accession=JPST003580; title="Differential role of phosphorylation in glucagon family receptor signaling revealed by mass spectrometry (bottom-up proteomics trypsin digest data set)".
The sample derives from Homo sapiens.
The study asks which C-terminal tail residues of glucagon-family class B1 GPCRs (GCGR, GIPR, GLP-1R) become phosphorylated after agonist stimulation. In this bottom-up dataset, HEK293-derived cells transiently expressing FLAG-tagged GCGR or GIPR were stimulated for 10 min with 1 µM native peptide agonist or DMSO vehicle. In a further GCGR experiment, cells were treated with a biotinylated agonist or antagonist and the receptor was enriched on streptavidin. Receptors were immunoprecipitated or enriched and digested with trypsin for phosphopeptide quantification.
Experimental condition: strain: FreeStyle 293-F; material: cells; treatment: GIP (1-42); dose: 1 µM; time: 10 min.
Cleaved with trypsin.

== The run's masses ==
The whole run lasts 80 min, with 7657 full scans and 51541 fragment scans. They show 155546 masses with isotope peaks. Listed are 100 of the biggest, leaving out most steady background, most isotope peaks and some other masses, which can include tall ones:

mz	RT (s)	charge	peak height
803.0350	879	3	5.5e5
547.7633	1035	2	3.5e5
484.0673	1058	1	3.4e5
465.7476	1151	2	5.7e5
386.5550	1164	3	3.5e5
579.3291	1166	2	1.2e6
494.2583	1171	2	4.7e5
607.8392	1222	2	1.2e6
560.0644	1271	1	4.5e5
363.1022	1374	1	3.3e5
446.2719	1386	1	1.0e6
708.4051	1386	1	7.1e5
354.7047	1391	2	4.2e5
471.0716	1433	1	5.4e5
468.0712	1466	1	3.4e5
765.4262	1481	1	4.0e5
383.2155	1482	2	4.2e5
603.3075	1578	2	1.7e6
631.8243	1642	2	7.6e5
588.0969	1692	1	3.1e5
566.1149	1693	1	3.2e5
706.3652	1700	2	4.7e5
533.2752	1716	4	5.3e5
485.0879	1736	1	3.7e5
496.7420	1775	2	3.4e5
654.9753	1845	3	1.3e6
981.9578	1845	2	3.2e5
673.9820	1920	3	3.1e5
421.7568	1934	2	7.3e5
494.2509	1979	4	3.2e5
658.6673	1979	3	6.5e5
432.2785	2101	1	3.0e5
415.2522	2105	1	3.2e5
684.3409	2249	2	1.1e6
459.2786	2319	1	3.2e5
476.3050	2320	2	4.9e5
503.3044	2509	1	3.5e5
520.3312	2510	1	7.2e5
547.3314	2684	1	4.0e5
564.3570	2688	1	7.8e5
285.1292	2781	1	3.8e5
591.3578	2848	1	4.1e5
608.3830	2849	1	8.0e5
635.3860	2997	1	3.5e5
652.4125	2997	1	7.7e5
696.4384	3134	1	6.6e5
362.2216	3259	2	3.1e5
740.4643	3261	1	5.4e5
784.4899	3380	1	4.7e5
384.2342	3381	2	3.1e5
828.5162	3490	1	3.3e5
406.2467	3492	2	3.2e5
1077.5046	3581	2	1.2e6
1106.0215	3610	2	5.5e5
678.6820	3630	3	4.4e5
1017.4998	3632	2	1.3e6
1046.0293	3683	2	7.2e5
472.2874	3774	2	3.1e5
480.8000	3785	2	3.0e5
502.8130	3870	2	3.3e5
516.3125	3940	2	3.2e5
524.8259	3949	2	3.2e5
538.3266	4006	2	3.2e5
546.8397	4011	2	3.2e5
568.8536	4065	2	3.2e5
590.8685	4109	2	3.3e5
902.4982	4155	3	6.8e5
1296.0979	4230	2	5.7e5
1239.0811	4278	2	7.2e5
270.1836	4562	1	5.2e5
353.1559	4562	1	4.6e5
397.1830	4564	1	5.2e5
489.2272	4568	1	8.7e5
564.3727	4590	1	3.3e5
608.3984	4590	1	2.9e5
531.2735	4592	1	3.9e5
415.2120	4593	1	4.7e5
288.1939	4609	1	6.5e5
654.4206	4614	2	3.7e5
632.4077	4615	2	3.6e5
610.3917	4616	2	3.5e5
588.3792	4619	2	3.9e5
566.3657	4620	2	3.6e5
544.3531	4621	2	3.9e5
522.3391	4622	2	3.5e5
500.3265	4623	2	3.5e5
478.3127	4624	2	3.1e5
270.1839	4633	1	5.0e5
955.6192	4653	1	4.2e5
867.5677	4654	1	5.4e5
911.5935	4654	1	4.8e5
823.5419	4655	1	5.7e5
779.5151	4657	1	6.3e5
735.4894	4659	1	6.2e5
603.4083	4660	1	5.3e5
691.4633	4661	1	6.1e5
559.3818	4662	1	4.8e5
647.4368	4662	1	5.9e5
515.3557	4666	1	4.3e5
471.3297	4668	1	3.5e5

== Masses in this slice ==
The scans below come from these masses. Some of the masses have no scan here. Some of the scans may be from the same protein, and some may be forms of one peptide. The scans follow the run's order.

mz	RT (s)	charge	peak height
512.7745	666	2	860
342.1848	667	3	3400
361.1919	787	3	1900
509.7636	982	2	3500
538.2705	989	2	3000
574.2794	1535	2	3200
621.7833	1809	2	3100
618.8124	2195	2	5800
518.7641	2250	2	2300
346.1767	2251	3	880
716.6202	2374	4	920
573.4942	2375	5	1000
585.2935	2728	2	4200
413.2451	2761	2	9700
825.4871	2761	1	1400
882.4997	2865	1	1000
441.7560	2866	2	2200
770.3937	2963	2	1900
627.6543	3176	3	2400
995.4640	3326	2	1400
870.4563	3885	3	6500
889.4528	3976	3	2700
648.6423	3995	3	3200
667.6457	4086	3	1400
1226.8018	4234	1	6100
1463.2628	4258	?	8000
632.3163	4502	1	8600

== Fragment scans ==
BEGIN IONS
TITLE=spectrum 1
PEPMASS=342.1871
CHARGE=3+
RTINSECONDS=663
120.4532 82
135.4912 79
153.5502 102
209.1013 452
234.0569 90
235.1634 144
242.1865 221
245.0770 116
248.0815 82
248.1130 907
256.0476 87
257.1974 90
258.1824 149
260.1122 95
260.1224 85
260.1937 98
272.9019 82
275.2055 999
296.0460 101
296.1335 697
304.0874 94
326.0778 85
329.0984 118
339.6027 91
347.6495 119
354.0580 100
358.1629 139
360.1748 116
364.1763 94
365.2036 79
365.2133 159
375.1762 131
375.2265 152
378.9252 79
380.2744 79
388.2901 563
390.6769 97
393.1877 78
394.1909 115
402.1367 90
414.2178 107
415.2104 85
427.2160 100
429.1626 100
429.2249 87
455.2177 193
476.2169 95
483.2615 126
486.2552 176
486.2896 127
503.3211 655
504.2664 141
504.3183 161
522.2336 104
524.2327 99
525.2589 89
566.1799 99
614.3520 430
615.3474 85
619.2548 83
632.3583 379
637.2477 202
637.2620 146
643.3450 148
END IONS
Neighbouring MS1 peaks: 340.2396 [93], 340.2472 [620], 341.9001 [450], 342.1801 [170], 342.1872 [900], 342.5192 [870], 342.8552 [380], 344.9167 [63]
Peak annotations: 275.2055 -> y2 | 388.2901 -> y3 | 503.3211 -> y4 | 632.3583 -> y5 | 365.2133 -> y6 2+ | 209.1013 -> b2 | 296.1335 -> b3 | 393.1877 -> b4 | 522.2336 -> b5 | 637.2620 -> b6 | 257.1974 -> y2-H2O | 258.1824 -> y2-NH3 | 486.2896 -> y4-NH3 | 614.3520 -> y5-H2O | 375.1762 -> b4-H2O | 619.2548 -> b6-H2O | 242.1865 -> int(IK) | 245.0770 -> int(ED) | 358.1629 -> int(EDI) | 429.1626 -> int(SPED) | 486.2552 -> int(EDIK)
Interpretation: HASPEDIKK
Est. probability: 99%
Source protein: DnaJ homolog subfamily B member 6 (DNAJB6, O75190)

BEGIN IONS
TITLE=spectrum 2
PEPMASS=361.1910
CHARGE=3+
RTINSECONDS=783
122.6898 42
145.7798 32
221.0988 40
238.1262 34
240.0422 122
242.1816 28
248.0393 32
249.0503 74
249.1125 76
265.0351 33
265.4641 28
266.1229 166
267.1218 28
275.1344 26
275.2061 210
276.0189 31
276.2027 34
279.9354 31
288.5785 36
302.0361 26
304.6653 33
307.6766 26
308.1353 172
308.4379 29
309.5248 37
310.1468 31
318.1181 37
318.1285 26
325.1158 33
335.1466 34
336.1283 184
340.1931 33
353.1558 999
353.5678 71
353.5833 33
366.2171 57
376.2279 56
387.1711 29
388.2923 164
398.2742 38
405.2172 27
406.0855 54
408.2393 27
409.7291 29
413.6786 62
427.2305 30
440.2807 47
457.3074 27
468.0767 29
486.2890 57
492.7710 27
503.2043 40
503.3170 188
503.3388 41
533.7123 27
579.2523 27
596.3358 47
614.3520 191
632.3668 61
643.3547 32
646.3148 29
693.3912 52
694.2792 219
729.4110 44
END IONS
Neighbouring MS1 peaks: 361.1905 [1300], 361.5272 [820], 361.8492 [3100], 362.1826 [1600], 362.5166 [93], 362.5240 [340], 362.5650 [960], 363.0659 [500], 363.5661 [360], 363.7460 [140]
Against scan 1, the neutral mass is about 57.01 Da heavier. The peaks in common include scan 1's y2, y3, y4 and y5. Shifted by that mass: scan 1's b5 to 579.2523, b6 to 694.2792.
Peak annotations: 275.2061 -> y2 | 388.2923 -> y3 | 503.3170 -> y4 | 632.3668 -> y5 | 729.4110 -> y6 | 266.1229 -> b2 | 353.1558 -> b3 | 579.2523 -> b5 | 694.2792 -> b6 | 486.2890 -> y4-NH3 | 614.3520 -> y5-H2O | 307.6766 -> y5-H2O 2+ | 335.1466 -> b3-H2O | 238.1262 -> a2
Interpretation: [Carbamidomethyl]-HASPEDIKK
Est. probability: 70%
Source protein: DnaJ homolog subfamily B member 6 (DNAJB6, O75190), if the peptide is right

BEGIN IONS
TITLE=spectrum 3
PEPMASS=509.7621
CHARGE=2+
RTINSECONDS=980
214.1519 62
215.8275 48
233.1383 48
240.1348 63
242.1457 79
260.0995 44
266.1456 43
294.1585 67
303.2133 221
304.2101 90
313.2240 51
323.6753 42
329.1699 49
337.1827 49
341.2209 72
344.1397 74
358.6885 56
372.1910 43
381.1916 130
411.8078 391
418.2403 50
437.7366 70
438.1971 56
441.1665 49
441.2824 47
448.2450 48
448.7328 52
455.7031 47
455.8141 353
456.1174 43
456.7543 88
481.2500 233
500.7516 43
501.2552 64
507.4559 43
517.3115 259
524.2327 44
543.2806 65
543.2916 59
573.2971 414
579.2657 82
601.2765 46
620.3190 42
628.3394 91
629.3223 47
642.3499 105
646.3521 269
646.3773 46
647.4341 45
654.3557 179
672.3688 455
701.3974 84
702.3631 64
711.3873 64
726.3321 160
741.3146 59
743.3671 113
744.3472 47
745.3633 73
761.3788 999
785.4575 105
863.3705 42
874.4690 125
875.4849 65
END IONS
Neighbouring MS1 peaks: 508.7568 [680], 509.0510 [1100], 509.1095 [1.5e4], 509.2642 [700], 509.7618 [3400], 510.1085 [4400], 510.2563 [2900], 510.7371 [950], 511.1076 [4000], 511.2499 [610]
Peak annotations: 303.2133 -> y2 | 418.2403 -> y3 | 517.3115 -> y4 | 646.3521 -> y5 | 323.6753 -> y5 2+ | 761.3788 -> y6 | 381.1916 -> y6 2+ | 874.4690 -> y7 | 437.7366 -> y7 2+ | 481.2500 -> y8 2+ | 601.2765 -> b6 | 628.3394 -> y5-H2O | 629.3223 -> y5-NH3 | 743.3671 -> y6-H2O | 744.3472 -> y6-NH3 | 372.1910 -> y6-H2O 2+ | 240.1348 -> b3-H2O | 500.7516 -> prec-H2O 2+ | 501.2552 -> prec-NH3 2+
Interpretation: GSIDEVDKR
Est. probability: 99%
Source protein: 26S proteasome non-ATPase regulatory subunit 13 (PSMD13, Q9UNM6)

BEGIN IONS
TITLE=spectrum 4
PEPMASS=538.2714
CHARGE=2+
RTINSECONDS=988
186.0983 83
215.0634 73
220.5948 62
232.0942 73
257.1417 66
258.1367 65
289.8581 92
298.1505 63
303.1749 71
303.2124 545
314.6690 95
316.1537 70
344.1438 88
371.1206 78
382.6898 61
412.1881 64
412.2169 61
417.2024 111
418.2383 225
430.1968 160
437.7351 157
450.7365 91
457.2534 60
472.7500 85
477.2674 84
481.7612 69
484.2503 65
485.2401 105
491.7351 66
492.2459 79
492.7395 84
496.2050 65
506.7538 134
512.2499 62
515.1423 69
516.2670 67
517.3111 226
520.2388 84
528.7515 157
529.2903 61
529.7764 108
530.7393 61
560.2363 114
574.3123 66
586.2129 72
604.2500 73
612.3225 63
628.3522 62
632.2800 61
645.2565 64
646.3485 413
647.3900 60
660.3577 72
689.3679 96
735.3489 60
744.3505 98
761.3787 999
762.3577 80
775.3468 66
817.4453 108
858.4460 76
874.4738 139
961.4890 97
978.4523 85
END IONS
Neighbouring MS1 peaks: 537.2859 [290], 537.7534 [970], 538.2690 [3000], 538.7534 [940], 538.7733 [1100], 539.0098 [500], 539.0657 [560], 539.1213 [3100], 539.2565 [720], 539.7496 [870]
Peak annotations: nothing assigned
Interpretation: unassigned

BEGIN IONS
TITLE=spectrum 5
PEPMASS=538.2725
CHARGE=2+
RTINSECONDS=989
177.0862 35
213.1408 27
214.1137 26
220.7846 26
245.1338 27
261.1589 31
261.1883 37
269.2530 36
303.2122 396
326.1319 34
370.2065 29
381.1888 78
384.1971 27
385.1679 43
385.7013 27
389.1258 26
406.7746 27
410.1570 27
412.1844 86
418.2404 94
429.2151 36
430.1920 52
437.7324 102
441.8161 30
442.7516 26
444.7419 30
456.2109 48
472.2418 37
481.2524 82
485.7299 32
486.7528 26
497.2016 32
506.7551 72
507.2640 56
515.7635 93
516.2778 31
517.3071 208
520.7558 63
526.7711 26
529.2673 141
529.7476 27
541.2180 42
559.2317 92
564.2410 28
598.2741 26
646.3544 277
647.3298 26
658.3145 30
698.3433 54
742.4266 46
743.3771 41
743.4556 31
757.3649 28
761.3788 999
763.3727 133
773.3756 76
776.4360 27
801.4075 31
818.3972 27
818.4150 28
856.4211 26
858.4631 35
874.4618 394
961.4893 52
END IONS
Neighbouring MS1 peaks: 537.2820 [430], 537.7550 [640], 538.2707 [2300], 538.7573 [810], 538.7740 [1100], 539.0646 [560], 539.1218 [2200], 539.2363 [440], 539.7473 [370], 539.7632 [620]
Relative to scan 3, the neutral mass is about 57.02 Da heavier. The peaks in common include that scan's y3, y4, y5, y6, y6 2+, y7, y7 2+ and y8 2+.
Peak annotations: 303.2122 -> y2 | 418.2404 -> y3 | 517.3071 -> y4 | 646.3544 -> y5 | 761.3788 -> y6 | 381.1888 -> y6 2+ | 874.4618 -> y7 | 437.7324 -> y7 2+ | 961.4893 -> y8 | 481.2524 -> y8 2+ | 430.1920 -> b4 | 559.2317 -> b5 | 658.3145 -> b6 | 743.3771 -> y6-H2O | 429.2151 -> y7-NH3 2+ | 472.2418 -> y8-H2O 2+ | 412.1844 -> b4-H2O | 541.2180 -> b5-H2O | 529.2673 -> prec-H2O 2+
Interpretation: [Carbamidomethyl]-GSIDEVDKR
Est. probability: 85%
Source protein: 26S proteasome non-ATPase regulatory subunit 13 (PSMD13, Q9UNM6)

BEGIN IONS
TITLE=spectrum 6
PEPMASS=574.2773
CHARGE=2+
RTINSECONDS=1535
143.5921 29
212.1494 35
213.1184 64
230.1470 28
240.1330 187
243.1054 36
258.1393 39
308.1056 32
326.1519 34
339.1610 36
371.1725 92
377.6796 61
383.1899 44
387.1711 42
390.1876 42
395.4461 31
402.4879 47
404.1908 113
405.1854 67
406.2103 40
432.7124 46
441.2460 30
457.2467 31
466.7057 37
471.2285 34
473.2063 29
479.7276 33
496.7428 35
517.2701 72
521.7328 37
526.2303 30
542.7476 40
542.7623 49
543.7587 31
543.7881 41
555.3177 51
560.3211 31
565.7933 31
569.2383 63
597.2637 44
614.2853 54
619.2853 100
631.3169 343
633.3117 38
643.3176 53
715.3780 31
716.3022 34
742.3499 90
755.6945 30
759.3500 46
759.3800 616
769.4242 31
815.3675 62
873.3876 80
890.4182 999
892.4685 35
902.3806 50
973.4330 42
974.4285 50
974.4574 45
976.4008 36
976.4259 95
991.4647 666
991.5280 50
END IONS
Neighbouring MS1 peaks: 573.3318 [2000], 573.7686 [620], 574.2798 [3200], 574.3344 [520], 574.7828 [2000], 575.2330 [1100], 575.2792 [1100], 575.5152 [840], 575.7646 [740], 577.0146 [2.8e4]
Peak annotations: 404.1908 -> y3 | 517.2701 -> y4 | 631.3169 -> y5 | 759.3800 -> y6 | 890.4182 -> y7 | 991.4647 -> y8 | 973.4330 -> b8 | 614.2853 -> y5-NH3 | 742.3499 -> y6-NH3 | 873.3876 -> y7-NH3 | 974.4285 -> y8-NH3 | 240.1330 -> b2-H2O | 371.1725 -> b3-H2O | 230.1470 -> a2
Interpretation: [Carbamidomethyl]-VTMQNLNDR
Est. probability: 85%
Source protein: Keratin, type I cytoskeletal 10 (KRT10, P13645) (or a close relative), a common contaminant

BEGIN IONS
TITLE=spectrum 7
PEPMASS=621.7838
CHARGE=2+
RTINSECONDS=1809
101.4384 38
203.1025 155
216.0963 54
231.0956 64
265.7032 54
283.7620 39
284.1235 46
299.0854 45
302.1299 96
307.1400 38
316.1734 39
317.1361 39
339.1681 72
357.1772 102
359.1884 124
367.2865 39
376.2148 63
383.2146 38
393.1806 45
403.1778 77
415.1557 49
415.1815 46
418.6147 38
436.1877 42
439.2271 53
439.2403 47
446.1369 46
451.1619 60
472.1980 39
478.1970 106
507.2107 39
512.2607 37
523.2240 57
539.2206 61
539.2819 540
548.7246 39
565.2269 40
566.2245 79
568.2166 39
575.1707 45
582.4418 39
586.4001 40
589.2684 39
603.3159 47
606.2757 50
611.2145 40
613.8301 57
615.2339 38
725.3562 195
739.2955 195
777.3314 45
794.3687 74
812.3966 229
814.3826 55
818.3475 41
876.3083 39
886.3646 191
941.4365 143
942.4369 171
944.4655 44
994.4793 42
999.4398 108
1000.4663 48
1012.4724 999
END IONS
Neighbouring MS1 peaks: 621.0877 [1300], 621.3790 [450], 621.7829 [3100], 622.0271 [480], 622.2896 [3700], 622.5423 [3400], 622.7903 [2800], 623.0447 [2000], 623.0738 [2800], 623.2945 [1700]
Peak annotations: 376.2148 -> y3 | 539.2819 -> y4 | 725.3562 -> y5 | 812.3966 -> y6 | 941.4365 -> y7 | 1012.4724 -> y8 | 231.0956 -> b2 | 302.1299 -> b3 | 359.1884 -> y3-NH3 | 794.3687 -> y6-H2O | 994.4793 -> y8-H2O | 284.1235 -> b3-H2O | 203.1025 -> a2 | 566.2245 -> int(ESWY) | 942.4369 -> y7 isotope
Interpretation: TEAESWYQTK
Est. probability: 99%
Source protein: Keratin, type II cytoskeletal 5 (KRT5, P13647) (or a close relative), a common contaminant

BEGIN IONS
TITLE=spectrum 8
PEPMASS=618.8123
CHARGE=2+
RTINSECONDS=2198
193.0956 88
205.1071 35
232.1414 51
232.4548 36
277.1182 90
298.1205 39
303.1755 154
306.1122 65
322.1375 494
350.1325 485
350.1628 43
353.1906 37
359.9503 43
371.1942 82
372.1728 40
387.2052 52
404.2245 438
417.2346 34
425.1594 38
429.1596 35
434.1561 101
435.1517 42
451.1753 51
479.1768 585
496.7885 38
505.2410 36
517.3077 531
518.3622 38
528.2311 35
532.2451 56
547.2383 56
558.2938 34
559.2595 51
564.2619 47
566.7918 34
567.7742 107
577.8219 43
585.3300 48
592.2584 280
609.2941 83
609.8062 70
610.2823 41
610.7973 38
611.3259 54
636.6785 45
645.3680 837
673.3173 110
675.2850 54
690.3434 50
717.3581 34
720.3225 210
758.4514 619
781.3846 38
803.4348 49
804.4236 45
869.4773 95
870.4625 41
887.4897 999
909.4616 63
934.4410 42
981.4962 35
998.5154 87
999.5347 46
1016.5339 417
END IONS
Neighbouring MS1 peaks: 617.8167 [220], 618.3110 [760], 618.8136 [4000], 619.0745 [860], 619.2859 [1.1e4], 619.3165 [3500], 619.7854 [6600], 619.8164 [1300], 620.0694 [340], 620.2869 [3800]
Peak annotations: 232.1414 -> y2 | 303.1755 -> y3 | 404.2245 -> y4 | 517.3077 -> y5 | 645.3680 -> y6 | 758.4514 -> y7 | 887.4897 -> y8 | 1016.5339 -> y9 | 350.1325 -> b2 | 479.1768 -> b3 | 592.2584 -> b4 | 720.3225 -> b5 | 934.4410 -> b7 | 869.4773 -> y8-H2O | 870.4625 -> y8-NH3 | 998.5154 -> y9-H2O | 193.0956 -> a1 | 322.1375 -> a2 | 451.1753 -> a3 | 564.2619 -> a4 | 609.8062 -> prec-H2O 2+ | 371.1942 -> int(ELQ) | 372.1728 -> int(EEL)
Interpretation: [Carbamidomethyl]-YEELQITAGR
Est. probability: 90%
Source protein: Keratin, type II cytoskeletal 1 (KRT1, P04264) (or a close relative), a common contaminant

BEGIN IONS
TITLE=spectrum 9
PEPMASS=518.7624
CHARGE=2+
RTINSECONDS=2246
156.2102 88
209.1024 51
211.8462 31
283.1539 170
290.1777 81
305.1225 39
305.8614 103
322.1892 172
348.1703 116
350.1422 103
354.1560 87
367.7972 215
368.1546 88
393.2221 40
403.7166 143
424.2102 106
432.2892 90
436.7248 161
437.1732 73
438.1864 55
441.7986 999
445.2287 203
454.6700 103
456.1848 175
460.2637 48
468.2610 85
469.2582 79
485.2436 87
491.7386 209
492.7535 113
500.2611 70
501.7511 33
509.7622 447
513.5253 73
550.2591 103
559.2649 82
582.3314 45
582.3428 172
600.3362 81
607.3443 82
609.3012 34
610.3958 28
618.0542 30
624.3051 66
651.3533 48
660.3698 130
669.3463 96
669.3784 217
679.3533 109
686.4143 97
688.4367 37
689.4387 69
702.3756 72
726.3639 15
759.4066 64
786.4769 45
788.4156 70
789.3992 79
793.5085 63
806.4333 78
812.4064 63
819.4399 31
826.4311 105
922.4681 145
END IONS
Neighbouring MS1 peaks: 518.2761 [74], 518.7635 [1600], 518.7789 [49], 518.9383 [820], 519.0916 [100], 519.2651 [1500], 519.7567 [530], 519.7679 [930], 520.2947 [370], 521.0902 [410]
Peak annotations: 322.1892 -> y2 | 469.2582 -> y3 | 582.3428 -> y4 | 669.3784 -> y5 | 806.4333 -> y6 | 403.7166 -> y6 2+ | 368.1546 -> b3 | 788.4156 -> y6-H2O | 789.3992 -> y6-NH3 | 350.1422 -> b3-H2O | 550.2591 -> b5-H2O | 509.7622 -> prec-H2O 2+
Interpretation: ETHSLFFR
Est. probability: 99%
Source protein: Dolichyl-diphosphooligosaccharide--protein glycosyltransferase 48 kDa subunit (DDOST, P39656)

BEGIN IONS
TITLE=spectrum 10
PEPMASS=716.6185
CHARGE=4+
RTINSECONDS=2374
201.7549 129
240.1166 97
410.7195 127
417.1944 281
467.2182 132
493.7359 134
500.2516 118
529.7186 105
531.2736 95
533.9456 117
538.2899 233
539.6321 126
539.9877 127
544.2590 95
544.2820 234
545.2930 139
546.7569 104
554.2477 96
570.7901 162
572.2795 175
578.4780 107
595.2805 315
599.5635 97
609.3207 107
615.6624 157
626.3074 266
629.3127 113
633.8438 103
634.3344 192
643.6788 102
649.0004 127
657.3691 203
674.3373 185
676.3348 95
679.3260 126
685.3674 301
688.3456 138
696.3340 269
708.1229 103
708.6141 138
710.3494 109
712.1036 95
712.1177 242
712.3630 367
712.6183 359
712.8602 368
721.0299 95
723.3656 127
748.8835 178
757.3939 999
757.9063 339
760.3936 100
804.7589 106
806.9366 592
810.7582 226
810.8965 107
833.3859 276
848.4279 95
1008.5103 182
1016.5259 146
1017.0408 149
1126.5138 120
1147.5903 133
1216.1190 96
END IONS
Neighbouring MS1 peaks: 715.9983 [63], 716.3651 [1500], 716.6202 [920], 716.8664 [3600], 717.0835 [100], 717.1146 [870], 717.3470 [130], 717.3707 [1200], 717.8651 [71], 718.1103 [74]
Peak annotations: 467.2182 -> y3 | 595.2805 -> y4 | 696.3340 -> y5 | 833.3859 -> y6 | 417.1944 -> y6 2+ | 757.3939 -> y12 2+ | 806.9366 -> y13 2+ | 538.2899 -> y13 3+ | 643.6788 -> y16 3+ | 1008.5103 -> y17 2+ | 688.3456 -> y23 4+ | 572.2795 -> b5 | 685.3674 -> b6 | 848.4279 -> b7 | 626.3074 -> b11 2+ | 723.3656 -> b19 3+ | 748.8835 -> y12-NH3 2+ | 710.3494 -> b13-H2O 2+ | 544.2820 -> a5 | 657.3691 -> a6 | 712.1177 -> prec-H2O 4+ | 712.3630 -> prec-NH3 4+ | 712.6183 -> prec-NH3 4+ isotope
Interpretation: LGYTHLYSSTQVSVRPLQHTQYER
Est. probability: 90%
Source protein: Dolichyl-diphosphooligosaccharide--protein glycosyltransferase 48 kDa subunit (DDOST, P39656)

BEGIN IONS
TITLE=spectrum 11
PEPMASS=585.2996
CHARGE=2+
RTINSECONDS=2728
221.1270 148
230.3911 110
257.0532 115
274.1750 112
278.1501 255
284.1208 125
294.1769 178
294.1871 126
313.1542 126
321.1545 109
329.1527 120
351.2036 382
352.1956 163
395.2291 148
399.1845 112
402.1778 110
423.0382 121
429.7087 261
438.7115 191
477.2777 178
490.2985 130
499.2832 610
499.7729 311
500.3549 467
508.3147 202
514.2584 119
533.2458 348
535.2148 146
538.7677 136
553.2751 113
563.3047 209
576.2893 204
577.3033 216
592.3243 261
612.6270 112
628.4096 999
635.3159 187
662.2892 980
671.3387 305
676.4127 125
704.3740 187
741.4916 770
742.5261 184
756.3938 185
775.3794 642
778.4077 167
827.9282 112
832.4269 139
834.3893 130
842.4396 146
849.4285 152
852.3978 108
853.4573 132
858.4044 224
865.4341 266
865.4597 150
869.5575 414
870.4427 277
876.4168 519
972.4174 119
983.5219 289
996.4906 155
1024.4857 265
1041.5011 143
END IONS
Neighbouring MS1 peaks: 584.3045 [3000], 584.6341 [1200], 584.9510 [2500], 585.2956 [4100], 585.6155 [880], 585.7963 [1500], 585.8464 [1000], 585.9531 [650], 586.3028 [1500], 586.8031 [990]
Peak annotations: 294.1769 -> y2 | 395.2291 -> y3 | 508.3147 -> y4 | 499.2832 -> y8 2+ | 329.1527 -> b2 | 533.2458 -> b4 | 662.2892 -> b5 | 775.3794 -> b6 | 876.4168 -> b7 | 438.7115 -> b7 2+ | 490.2985 -> y4-H2O | 858.4044 -> b7-H2O | 429.7087 -> b7-H2O 2+ | 576.2893 -> prec-H2O 2+
Interpretation: [Carbamidomethyl]-DRGFELTFK
Est. probability: 60%
Alternative assignments: D[Carbamidomethyl]RGFELTFK - 25%
The fragments leave the site open.
Source protein: Dolichyl-diphosphooligosaccharide--protein glycosyltransferase 48 kDa subunit (DDOST, P39656)

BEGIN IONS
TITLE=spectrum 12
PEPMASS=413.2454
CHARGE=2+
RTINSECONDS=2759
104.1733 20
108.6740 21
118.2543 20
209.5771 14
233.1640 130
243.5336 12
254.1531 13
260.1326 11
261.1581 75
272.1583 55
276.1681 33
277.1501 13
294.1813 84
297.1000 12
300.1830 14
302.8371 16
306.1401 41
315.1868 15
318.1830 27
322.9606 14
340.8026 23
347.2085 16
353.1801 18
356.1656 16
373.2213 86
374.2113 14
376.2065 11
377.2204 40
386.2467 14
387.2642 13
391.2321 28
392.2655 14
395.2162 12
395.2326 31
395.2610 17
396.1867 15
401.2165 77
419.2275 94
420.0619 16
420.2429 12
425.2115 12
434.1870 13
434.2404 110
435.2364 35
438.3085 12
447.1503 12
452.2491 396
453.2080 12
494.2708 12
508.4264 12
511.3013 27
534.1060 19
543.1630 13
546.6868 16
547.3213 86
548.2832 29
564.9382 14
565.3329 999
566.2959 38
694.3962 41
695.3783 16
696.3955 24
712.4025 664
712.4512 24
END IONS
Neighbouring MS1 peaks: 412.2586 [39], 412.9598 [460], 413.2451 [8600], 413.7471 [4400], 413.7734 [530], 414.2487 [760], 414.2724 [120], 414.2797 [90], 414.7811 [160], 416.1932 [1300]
Peak annotations: 294.1813 -> y2 | 395.2326 -> y3 | 452.2491 -> y4 | 565.3329 -> y5 | 712.4025 -> y6 | 261.1581 -> b2 | 276.1681 -> y2-H2O | 277.1501 -> y2-NH3 | 377.2204 -> y3-H2O | 434.2404 -> y4-H2O | 547.3213 -> y5-H2O | 694.3962 -> y6-H2O | 695.3783 -> y6-NH3 | 233.1640 -> a2 | 272.1583 -> int(IGT) | 318.1830 -> int(FIG) | 419.2275 -> int(FIGT)
Interpretation: IFIGTFK
Est. probability: 99%
Source protein: Small nuclear ribonucleoprotein-associated proteins B and B' (SNRPB, P14678) (or a close relative)

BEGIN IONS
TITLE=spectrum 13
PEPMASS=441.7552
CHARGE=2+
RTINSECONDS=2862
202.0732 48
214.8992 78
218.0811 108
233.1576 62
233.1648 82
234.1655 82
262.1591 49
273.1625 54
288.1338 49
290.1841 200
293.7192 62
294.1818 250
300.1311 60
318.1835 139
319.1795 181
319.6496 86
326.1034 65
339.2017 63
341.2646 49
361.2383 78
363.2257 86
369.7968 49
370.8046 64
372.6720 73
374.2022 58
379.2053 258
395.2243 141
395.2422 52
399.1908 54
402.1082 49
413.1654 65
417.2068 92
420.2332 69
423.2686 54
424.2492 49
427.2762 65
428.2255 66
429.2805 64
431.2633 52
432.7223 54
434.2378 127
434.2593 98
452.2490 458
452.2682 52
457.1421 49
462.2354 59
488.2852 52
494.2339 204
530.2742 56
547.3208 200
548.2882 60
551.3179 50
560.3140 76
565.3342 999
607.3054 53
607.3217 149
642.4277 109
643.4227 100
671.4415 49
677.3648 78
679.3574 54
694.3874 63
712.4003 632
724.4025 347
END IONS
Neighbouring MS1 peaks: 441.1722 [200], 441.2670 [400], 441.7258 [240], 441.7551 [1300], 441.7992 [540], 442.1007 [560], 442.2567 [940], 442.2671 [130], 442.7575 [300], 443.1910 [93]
Relative to scan 12, the neutral mass is about 57.02 Da heavier. The peaks in common include scan 12's y2, y3, y4, y5 and y6. Shifted by that mass: scan 12's b2 to 318.1835.
Peak annotations: 294.1818 -> y2 | 395.2243 -> y3 | 452.2490 -> y4 | 565.3342 -> y5 | 712.4003 -> y6 | 318.1835 -> b2 | 431.2633 -> b3 | 488.2852 -> b4 | 434.2378 -> y4-H2O | 547.3208 -> y5-H2O | 694.3874 -> y6-H2O | 290.1841 -> a2
Interpretation: [Carbamidomethyl]-IFIGTFK
Est. probability: 85%
Source protein: Small nuclear ribonucleoprotein-associated proteins B and B' (SNRPB, P14678) (or a close relative)

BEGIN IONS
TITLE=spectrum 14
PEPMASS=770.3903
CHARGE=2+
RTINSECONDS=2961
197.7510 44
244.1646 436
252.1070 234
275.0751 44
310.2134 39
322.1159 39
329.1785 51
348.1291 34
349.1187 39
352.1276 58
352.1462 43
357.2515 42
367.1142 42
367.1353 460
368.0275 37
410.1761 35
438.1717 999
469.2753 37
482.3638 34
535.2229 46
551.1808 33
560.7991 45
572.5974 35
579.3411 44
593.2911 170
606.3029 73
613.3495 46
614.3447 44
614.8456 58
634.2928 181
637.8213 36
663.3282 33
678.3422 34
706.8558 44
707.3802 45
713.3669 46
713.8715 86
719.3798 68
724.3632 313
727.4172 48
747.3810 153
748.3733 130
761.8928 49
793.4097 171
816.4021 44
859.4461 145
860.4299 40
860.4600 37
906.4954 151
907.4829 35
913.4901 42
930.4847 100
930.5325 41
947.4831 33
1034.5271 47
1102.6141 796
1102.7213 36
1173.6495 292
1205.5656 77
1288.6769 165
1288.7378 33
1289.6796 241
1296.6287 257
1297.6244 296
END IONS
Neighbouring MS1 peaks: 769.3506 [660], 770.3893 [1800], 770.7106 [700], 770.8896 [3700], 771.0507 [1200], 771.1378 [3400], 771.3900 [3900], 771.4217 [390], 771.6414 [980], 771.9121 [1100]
Peak annotations: 244.1646 -> y2 | 593.2911 -> y5 | 793.4097 -> y7 | 906.4954 -> y8 | 1102.6141 -> y10 | 1173.6495 -> y11 | 1288.6769 -> y12 | 713.3669 -> y13 2+ | 252.1070 -> b2 | 367.1353 -> b3 | 438.1717 -> b4 | 535.2229 -> b5 | 634.2928 -> b6 | 747.3810 -> b7 | 947.4831 -> b9 | 1034.5271 -> b10 | 1296.6287 -> b12 | 349.1187 -> b3-H2O | 816.4021 -> b8-H2O | 410.1761 -> a4 | 719.3798 -> a7 | 310.2134 -> int(PVL) | 1289.6796 -> y12 isotope | 1297.6244 -> b12 isotope
Interpretation: [Carbamidomethyl]-GHDAPVLSLSFDPK
Est. probability: 85%
Source protein: WD repeat and HMG-box DNA-binding protein 1 (WDHD1, O75717)

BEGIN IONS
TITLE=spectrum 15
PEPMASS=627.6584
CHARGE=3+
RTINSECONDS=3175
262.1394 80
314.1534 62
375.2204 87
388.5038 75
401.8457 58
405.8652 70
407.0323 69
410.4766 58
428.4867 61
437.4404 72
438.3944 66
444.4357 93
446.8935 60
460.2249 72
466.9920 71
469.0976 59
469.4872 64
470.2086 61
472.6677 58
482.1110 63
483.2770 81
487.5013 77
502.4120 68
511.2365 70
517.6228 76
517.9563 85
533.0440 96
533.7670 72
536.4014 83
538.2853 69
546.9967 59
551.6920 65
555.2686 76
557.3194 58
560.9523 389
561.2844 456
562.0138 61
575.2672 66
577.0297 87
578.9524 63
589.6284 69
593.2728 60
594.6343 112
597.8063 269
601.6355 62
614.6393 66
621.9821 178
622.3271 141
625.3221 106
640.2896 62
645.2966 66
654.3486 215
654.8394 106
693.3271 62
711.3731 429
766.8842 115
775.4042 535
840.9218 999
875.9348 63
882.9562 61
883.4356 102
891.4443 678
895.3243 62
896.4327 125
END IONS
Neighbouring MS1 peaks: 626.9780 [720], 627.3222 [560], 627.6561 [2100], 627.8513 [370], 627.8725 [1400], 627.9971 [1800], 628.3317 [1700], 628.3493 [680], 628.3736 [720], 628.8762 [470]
Peak annotations: 262.1394 -> y2 | 375.2204 -> y3 | 538.2853 -> y4 | 625.3221 -> y5 | 483.2770 -> y8 2+ | 597.8063 -> y10 2+ | 654.3486 -> y11 2+ | 711.3731 -> y12 2+ | 775.4042 -> y13 2+ | 840.9218 -> y14 2+ | 560.9523 -> y14 3+ | 891.4443 -> y15 2+ | 594.6343 -> y15 3+ | 460.2249 -> b4 | 766.8842 -> y13-NH3 2+ | 314.1534 -> b3-H2O | 621.9821 -> prec-NH3 3+ | 561.2844 -> y14 3+ isotope
Interpretation: VTMQNLNDRLASYLDK
Est. probability: 99%
Source protein: Keratin, type I cytoskeletal 10 (KRT10, P13645) (or a close relative), a common contaminant

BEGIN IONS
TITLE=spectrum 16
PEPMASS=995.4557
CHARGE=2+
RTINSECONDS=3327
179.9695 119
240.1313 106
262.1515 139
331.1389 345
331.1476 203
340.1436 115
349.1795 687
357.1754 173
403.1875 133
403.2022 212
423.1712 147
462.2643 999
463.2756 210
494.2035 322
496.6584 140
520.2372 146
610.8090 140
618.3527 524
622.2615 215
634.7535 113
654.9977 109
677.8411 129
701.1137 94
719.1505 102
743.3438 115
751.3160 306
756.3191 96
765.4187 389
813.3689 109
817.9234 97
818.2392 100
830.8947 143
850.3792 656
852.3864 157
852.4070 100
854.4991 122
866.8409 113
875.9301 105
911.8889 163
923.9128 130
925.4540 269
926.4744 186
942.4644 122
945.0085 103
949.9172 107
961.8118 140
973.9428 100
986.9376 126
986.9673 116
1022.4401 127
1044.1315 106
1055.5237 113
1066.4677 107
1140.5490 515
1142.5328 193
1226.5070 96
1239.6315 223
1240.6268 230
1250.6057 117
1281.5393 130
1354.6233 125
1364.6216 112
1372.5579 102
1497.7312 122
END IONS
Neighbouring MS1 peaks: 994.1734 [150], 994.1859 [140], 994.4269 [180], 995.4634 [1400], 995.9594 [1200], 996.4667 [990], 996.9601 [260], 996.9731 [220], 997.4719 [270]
Peak annotations: 262.1515 -> y2 | 349.1795 -> y3 | 462.2643 -> y4 | 618.3527 -> y6 | 765.4187 -> y7 | 925.4540 -> y8 | 1140.5490 -> y10 | 1239.6315 -> y11 | 331.1476 -> b2 | 494.2035 -> b3 | 622.2615 -> b4 | 751.3160 -> b5 | 850.3792 -> b6 | 1372.5579 -> b10 | 986.9376 -> prec-NH3 2+ | 357.1754 -> int(QEV) | 520.2372 -> int(YQEV) | 1240.6268 -> y11 isotope
Interpretation: [Carbamidomethyl]-IC[Carbamidomethyl]YQEVSQC[Carbamidomethyl]FGVLSSR
Est. probability: 90%
Source protein: DNA damage-binding protein 1 (DDB1, Q16531)

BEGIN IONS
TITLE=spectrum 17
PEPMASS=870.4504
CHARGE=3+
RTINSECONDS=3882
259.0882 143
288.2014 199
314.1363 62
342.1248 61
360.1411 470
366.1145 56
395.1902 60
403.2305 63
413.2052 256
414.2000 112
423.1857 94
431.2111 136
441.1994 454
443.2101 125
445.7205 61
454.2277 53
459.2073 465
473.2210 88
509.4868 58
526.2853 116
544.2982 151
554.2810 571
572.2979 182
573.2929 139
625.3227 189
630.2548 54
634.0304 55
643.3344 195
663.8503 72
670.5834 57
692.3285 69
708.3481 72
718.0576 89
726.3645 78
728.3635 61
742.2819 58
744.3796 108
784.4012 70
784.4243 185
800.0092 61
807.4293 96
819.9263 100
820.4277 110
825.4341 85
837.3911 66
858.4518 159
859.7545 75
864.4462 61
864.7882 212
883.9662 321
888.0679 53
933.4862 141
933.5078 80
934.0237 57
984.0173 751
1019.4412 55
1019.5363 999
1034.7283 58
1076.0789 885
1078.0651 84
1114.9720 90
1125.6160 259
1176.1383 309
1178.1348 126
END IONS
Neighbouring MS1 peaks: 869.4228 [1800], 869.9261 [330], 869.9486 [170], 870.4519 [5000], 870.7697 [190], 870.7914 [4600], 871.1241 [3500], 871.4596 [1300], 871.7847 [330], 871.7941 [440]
Peak annotations: 288.2014 -> y2 | 403.2305 -> y3 | 663.8503 -> y12 2+ | 784.4243 -> y14 2+ | 819.9263 -> y15 2+ | 883.9662 -> y16 2+ | 933.4862 -> y17 2+ | 984.0173 -> y18 2+ | 1019.5363 -> y19 2+ | 1076.0789 -> y20 2+ | 1125.6160 -> y21 2+ | 1176.1383 -> y22 2+ | 259.0882 -> b2 | 360.1411 -> b3 | 459.2073 -> b4 | 572.2979 -> b5 | 643.3344 -> b6 | 744.3796 -> b7 | 342.1248 -> b3-H2O | 441.1994 -> b4-H2O | 554.2810 -> b5-H2O | 625.3227 -> b6-H2O | 726.3645 -> b7-H2O | 825.4341 -> b8-H2O | 431.2111 -> a4 | 544.2982 -> a5 | 864.4462 -> prec-H2O 3+ | 864.7882 -> prec-NH3 3+ | 820.4277 -> y15 2+ isotope
Interpretation: EETVLATVQALQTASHLSQQADLR
Est. probability: 99%
Source protein: Dolichyl-diphosphooligosaccharide--protein glycosyltransferase subunit 2 (RPN2, P04844)

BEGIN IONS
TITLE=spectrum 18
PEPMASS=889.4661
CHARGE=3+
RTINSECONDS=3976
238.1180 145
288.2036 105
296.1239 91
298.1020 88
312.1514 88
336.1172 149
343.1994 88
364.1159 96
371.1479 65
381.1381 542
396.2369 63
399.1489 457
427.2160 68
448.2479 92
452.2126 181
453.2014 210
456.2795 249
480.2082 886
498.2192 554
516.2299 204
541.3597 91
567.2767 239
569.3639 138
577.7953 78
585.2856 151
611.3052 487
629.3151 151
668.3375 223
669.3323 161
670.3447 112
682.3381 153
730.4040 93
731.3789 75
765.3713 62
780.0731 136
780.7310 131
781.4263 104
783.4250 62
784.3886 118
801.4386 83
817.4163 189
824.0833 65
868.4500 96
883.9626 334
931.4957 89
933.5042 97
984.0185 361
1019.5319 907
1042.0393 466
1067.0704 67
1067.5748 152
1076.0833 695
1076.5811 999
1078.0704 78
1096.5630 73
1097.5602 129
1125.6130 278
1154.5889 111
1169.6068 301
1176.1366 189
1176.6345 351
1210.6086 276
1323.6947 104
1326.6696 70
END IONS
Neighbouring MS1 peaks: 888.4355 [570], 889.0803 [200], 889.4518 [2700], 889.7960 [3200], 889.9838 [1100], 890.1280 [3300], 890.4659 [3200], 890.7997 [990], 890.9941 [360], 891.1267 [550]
Peak annotations: 288.2036 -> y2 | 817.4163 -> y7 | 1067.5748 -> y9 | 1154.5889 -> y10 | 577.7953 -> y10 2+ | 1326.6696 -> y12 | 883.9626 -> y16 2+ | 933.5042 -> y17 2+ | 984.0185 -> y18 2+ | 1019.5319 -> y19 2+ | 1076.0833 -> y20 2+ | 1125.6130 -> y21 2+ | 1176.1366 -> y22 2+ | 516.2299 -> b4 | 629.3151 -> b5 | 1067.0704 -> y20-H2O 2+ | 298.1020 -> b2-H2O | 399.1489 -> b3-H2O | 498.2192 -> b4-H2O | 611.3052 -> b5-H2O | 682.3381 -> b6-H2O | 1323.6947 -> b12-NH3 | 343.1994 -> int(LQT) | 1076.5811 -> y20 2+ isotope | 1176.6345 -> y22 2+ isotope
Interpretation: [Carbamidomethyl]-EETVLATVQALQTASHLSQQADLR
Est. probability: 40%
Alternative assignments: EE[Carbamidomethyl]TVLATVQALQTASHLSQQADLR - 15%; E[Carbamidomethyl]ETVLATVQALQTASHLSQQADLR - 15%
The fragments leave the site open.
Source protein: Dolichyl-diphosphooligosaccharide--protein glycosyltransferase subunit 2 (RPN2, P04844), if the peptide is right

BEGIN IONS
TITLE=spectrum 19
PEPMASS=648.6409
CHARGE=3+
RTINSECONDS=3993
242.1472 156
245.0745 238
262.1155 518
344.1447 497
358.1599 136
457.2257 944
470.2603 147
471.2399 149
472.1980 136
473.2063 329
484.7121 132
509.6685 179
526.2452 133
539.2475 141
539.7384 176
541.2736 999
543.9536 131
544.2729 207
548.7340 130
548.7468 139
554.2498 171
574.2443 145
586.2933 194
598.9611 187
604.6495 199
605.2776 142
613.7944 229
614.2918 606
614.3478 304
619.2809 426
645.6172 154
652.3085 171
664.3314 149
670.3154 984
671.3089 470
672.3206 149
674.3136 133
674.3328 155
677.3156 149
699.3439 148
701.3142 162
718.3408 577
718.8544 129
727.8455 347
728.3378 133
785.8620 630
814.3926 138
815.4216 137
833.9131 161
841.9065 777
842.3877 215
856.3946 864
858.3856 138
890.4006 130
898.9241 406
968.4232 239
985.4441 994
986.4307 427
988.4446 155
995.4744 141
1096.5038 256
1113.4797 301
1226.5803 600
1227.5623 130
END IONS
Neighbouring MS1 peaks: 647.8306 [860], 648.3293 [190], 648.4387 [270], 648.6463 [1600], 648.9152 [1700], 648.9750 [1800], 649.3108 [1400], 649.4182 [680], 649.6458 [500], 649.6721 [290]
Peak annotations: 541.2736 -> y5 | 670.3154 -> y6 | 856.3946 -> y7 | 985.4441 -> y8 | 1226.5803 -> y10 | 613.7944 -> y10 2+ | 727.8455 -> y12 2+ | 841.9065 -> y14 2+ | 898.9241 -> y15 2+ | 262.1155 -> b2 | 619.2809 -> b5 | 718.3408 -> b6 | 652.3085 -> y6-H2O | 968.4232 -> y8-NH3 | 484.7121 -> y8-NH3 2+ | 548.7340 -> y9-NH3 2+ | 605.2776 -> y10-NH3 2+ | 473.2063 -> b4-NH3 | 701.3142 -> b6-NH3 | 814.3926 -> b7-NH3 | 890.4006 -> b15-H2O 2+ | 245.0745 -> int(DE) | 344.1447 -> int(DEV) | 358.1599 -> int(IDE) | 457.2257 -> int(IDEV) | 470.2603 -> int(EVLQ)
Interpretation: FNIDEVLQEWEAEHGK
Est. probability: 99%
Source protein: REST corepressor 1 (RCOR1, Q9UKL0)

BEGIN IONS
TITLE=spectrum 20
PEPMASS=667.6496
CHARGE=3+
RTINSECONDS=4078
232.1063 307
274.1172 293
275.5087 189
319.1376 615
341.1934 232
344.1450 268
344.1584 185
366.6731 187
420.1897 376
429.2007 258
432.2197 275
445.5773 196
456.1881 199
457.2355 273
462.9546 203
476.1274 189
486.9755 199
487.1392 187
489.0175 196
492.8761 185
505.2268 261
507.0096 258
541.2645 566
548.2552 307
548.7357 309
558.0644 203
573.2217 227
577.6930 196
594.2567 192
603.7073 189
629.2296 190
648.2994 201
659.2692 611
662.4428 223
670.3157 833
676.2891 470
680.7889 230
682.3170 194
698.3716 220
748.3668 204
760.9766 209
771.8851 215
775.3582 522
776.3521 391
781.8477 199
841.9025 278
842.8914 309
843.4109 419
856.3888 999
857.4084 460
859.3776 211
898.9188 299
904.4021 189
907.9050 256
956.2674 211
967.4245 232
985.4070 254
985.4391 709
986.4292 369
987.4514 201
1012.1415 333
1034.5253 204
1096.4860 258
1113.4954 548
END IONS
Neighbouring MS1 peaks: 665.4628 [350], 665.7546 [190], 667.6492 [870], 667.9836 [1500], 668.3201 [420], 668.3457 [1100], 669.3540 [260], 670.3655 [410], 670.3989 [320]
Against scan 19, this peptide measures about 57.03 Da heavier. The peaks in common include scan 19's y5, y6, y7, y8, y14 2+ and y15 2+. Moved by the same mass: scan 19's b2 to 319.1376, b6 to 775.3582.
Peak annotations: 341.1934 -> y3 | 541.2645 -> y5 | 670.3157 -> y6 | 856.3888 -> y7 | 985.4391 -> y8 | 1113.4954 -> y9 | 841.9025 -> y14 2+ | 898.9188 -> y15 2+ | 319.1376 -> b2 | 432.2197 -> b3 | 676.2891 -> b5 | 775.3582 -> b6 | 420.1897 -> y7-NH3 2+ | 967.4245 -> y8-H2O | 1096.4860 -> y9-NH3 | 548.2552 -> y9-H2O 2+ | 548.7357 -> y9-NH3 2+ | 776.3521 -> y13-H2O 2+ | 659.2692 -> b5-NH3 | 648.2994 -> a5 | 344.1450 -> int(DEV)
Interpretation: [Carbamidomethyl]-FNIDEVLQEWEAEHGK
Est. probability: 90%
Source protein: REST corepressor 1 (RCOR1, Q9UKL0)

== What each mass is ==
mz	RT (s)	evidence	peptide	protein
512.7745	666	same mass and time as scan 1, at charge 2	HASPEDIKK	DNAJB6
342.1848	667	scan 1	HASPEDIKK	DNAJB6
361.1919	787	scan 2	[Carbamidomethyl]-HASPEDIKK (uncertain)	DNAJB6, if the peptide is right
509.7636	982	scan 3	GSIDEVDKR	PSMD13
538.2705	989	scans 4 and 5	[Carbamidomethyl]-GSIDEVDKR	PSMD13
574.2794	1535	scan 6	[Carbamidomethyl]-VTMQNLNDR	KRT10 (or a close relative), a contaminant
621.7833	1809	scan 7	TEAESWYQTK	KRT5 (or a close relative), a contaminant
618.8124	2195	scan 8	[Carbamidomethyl]-YEELQITAGR	KRT1 (or a close relative), a contaminant
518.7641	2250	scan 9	ETHSLFFR	DDOST
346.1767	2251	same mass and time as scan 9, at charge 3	ETHSLFFR	DDOST
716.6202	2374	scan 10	LGYTHLYSSTQVSVRPLQHTQYER	DDOST
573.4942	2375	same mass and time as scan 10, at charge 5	LGYTHLYSSTQVSVRPLQHTQYER	DDOST
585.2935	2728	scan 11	[Carbamidomethyl]-DRGFELTFK (site uncertain)	DDOST
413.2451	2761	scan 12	IFIGTFK	SNRPB (or a close relative)
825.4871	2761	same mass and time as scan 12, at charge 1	IFIGTFK	SNRPB (or a close relative)
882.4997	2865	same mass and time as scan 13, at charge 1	[Carbamidomethyl]-IFIGTFK	SNRPB (or a close relative)
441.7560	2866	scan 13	[Carbamidomethyl]-IFIGTFK	SNRPB (or a close relative)
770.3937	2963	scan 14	[Carbamidomethyl]-GHDAPVLSLSFDPK	WDHD1
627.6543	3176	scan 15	VTMQNLNDRLASYLDK	KRT10 (or a close relative), a contaminant
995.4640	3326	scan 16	[Carbamidomethyl]-IC[Carbamidomethyl]YQEVSQC[Carbamidomethyl]FGVLSSR	DDB1
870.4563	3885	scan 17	EETVLATVQALQTASHLSQQADLR	RPN2
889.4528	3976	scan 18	[Carbamidomethyl]-EETVLATVQALQTASHLSQQADLR (only a guess)	RPN2, if the peptide is right
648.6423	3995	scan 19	FNIDEVLQEWEAEHGK	RCOR1
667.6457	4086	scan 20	[Carbamidomethyl]-FNIDEVLQEWEAEHGK	RCOR1
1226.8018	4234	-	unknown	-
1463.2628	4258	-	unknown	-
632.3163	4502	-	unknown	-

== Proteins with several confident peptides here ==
- Scans 6 and 15: 2 peptides of Keratin, type I cytoskeletal 10 (KRT10, P13645), a common contaminant. These scans cover residues 148-163 of its 584 residues. Each could also come from a close relative.
- Scans 9, 10 and 11: 3 peptides of Dolichyl-diphosphooligosaccharide--protein glycosyltransferase 48 kDa subunit (DDOST, P39656). These scans cover residues 58-65, 69-77 and 397-420 of its 456 residues.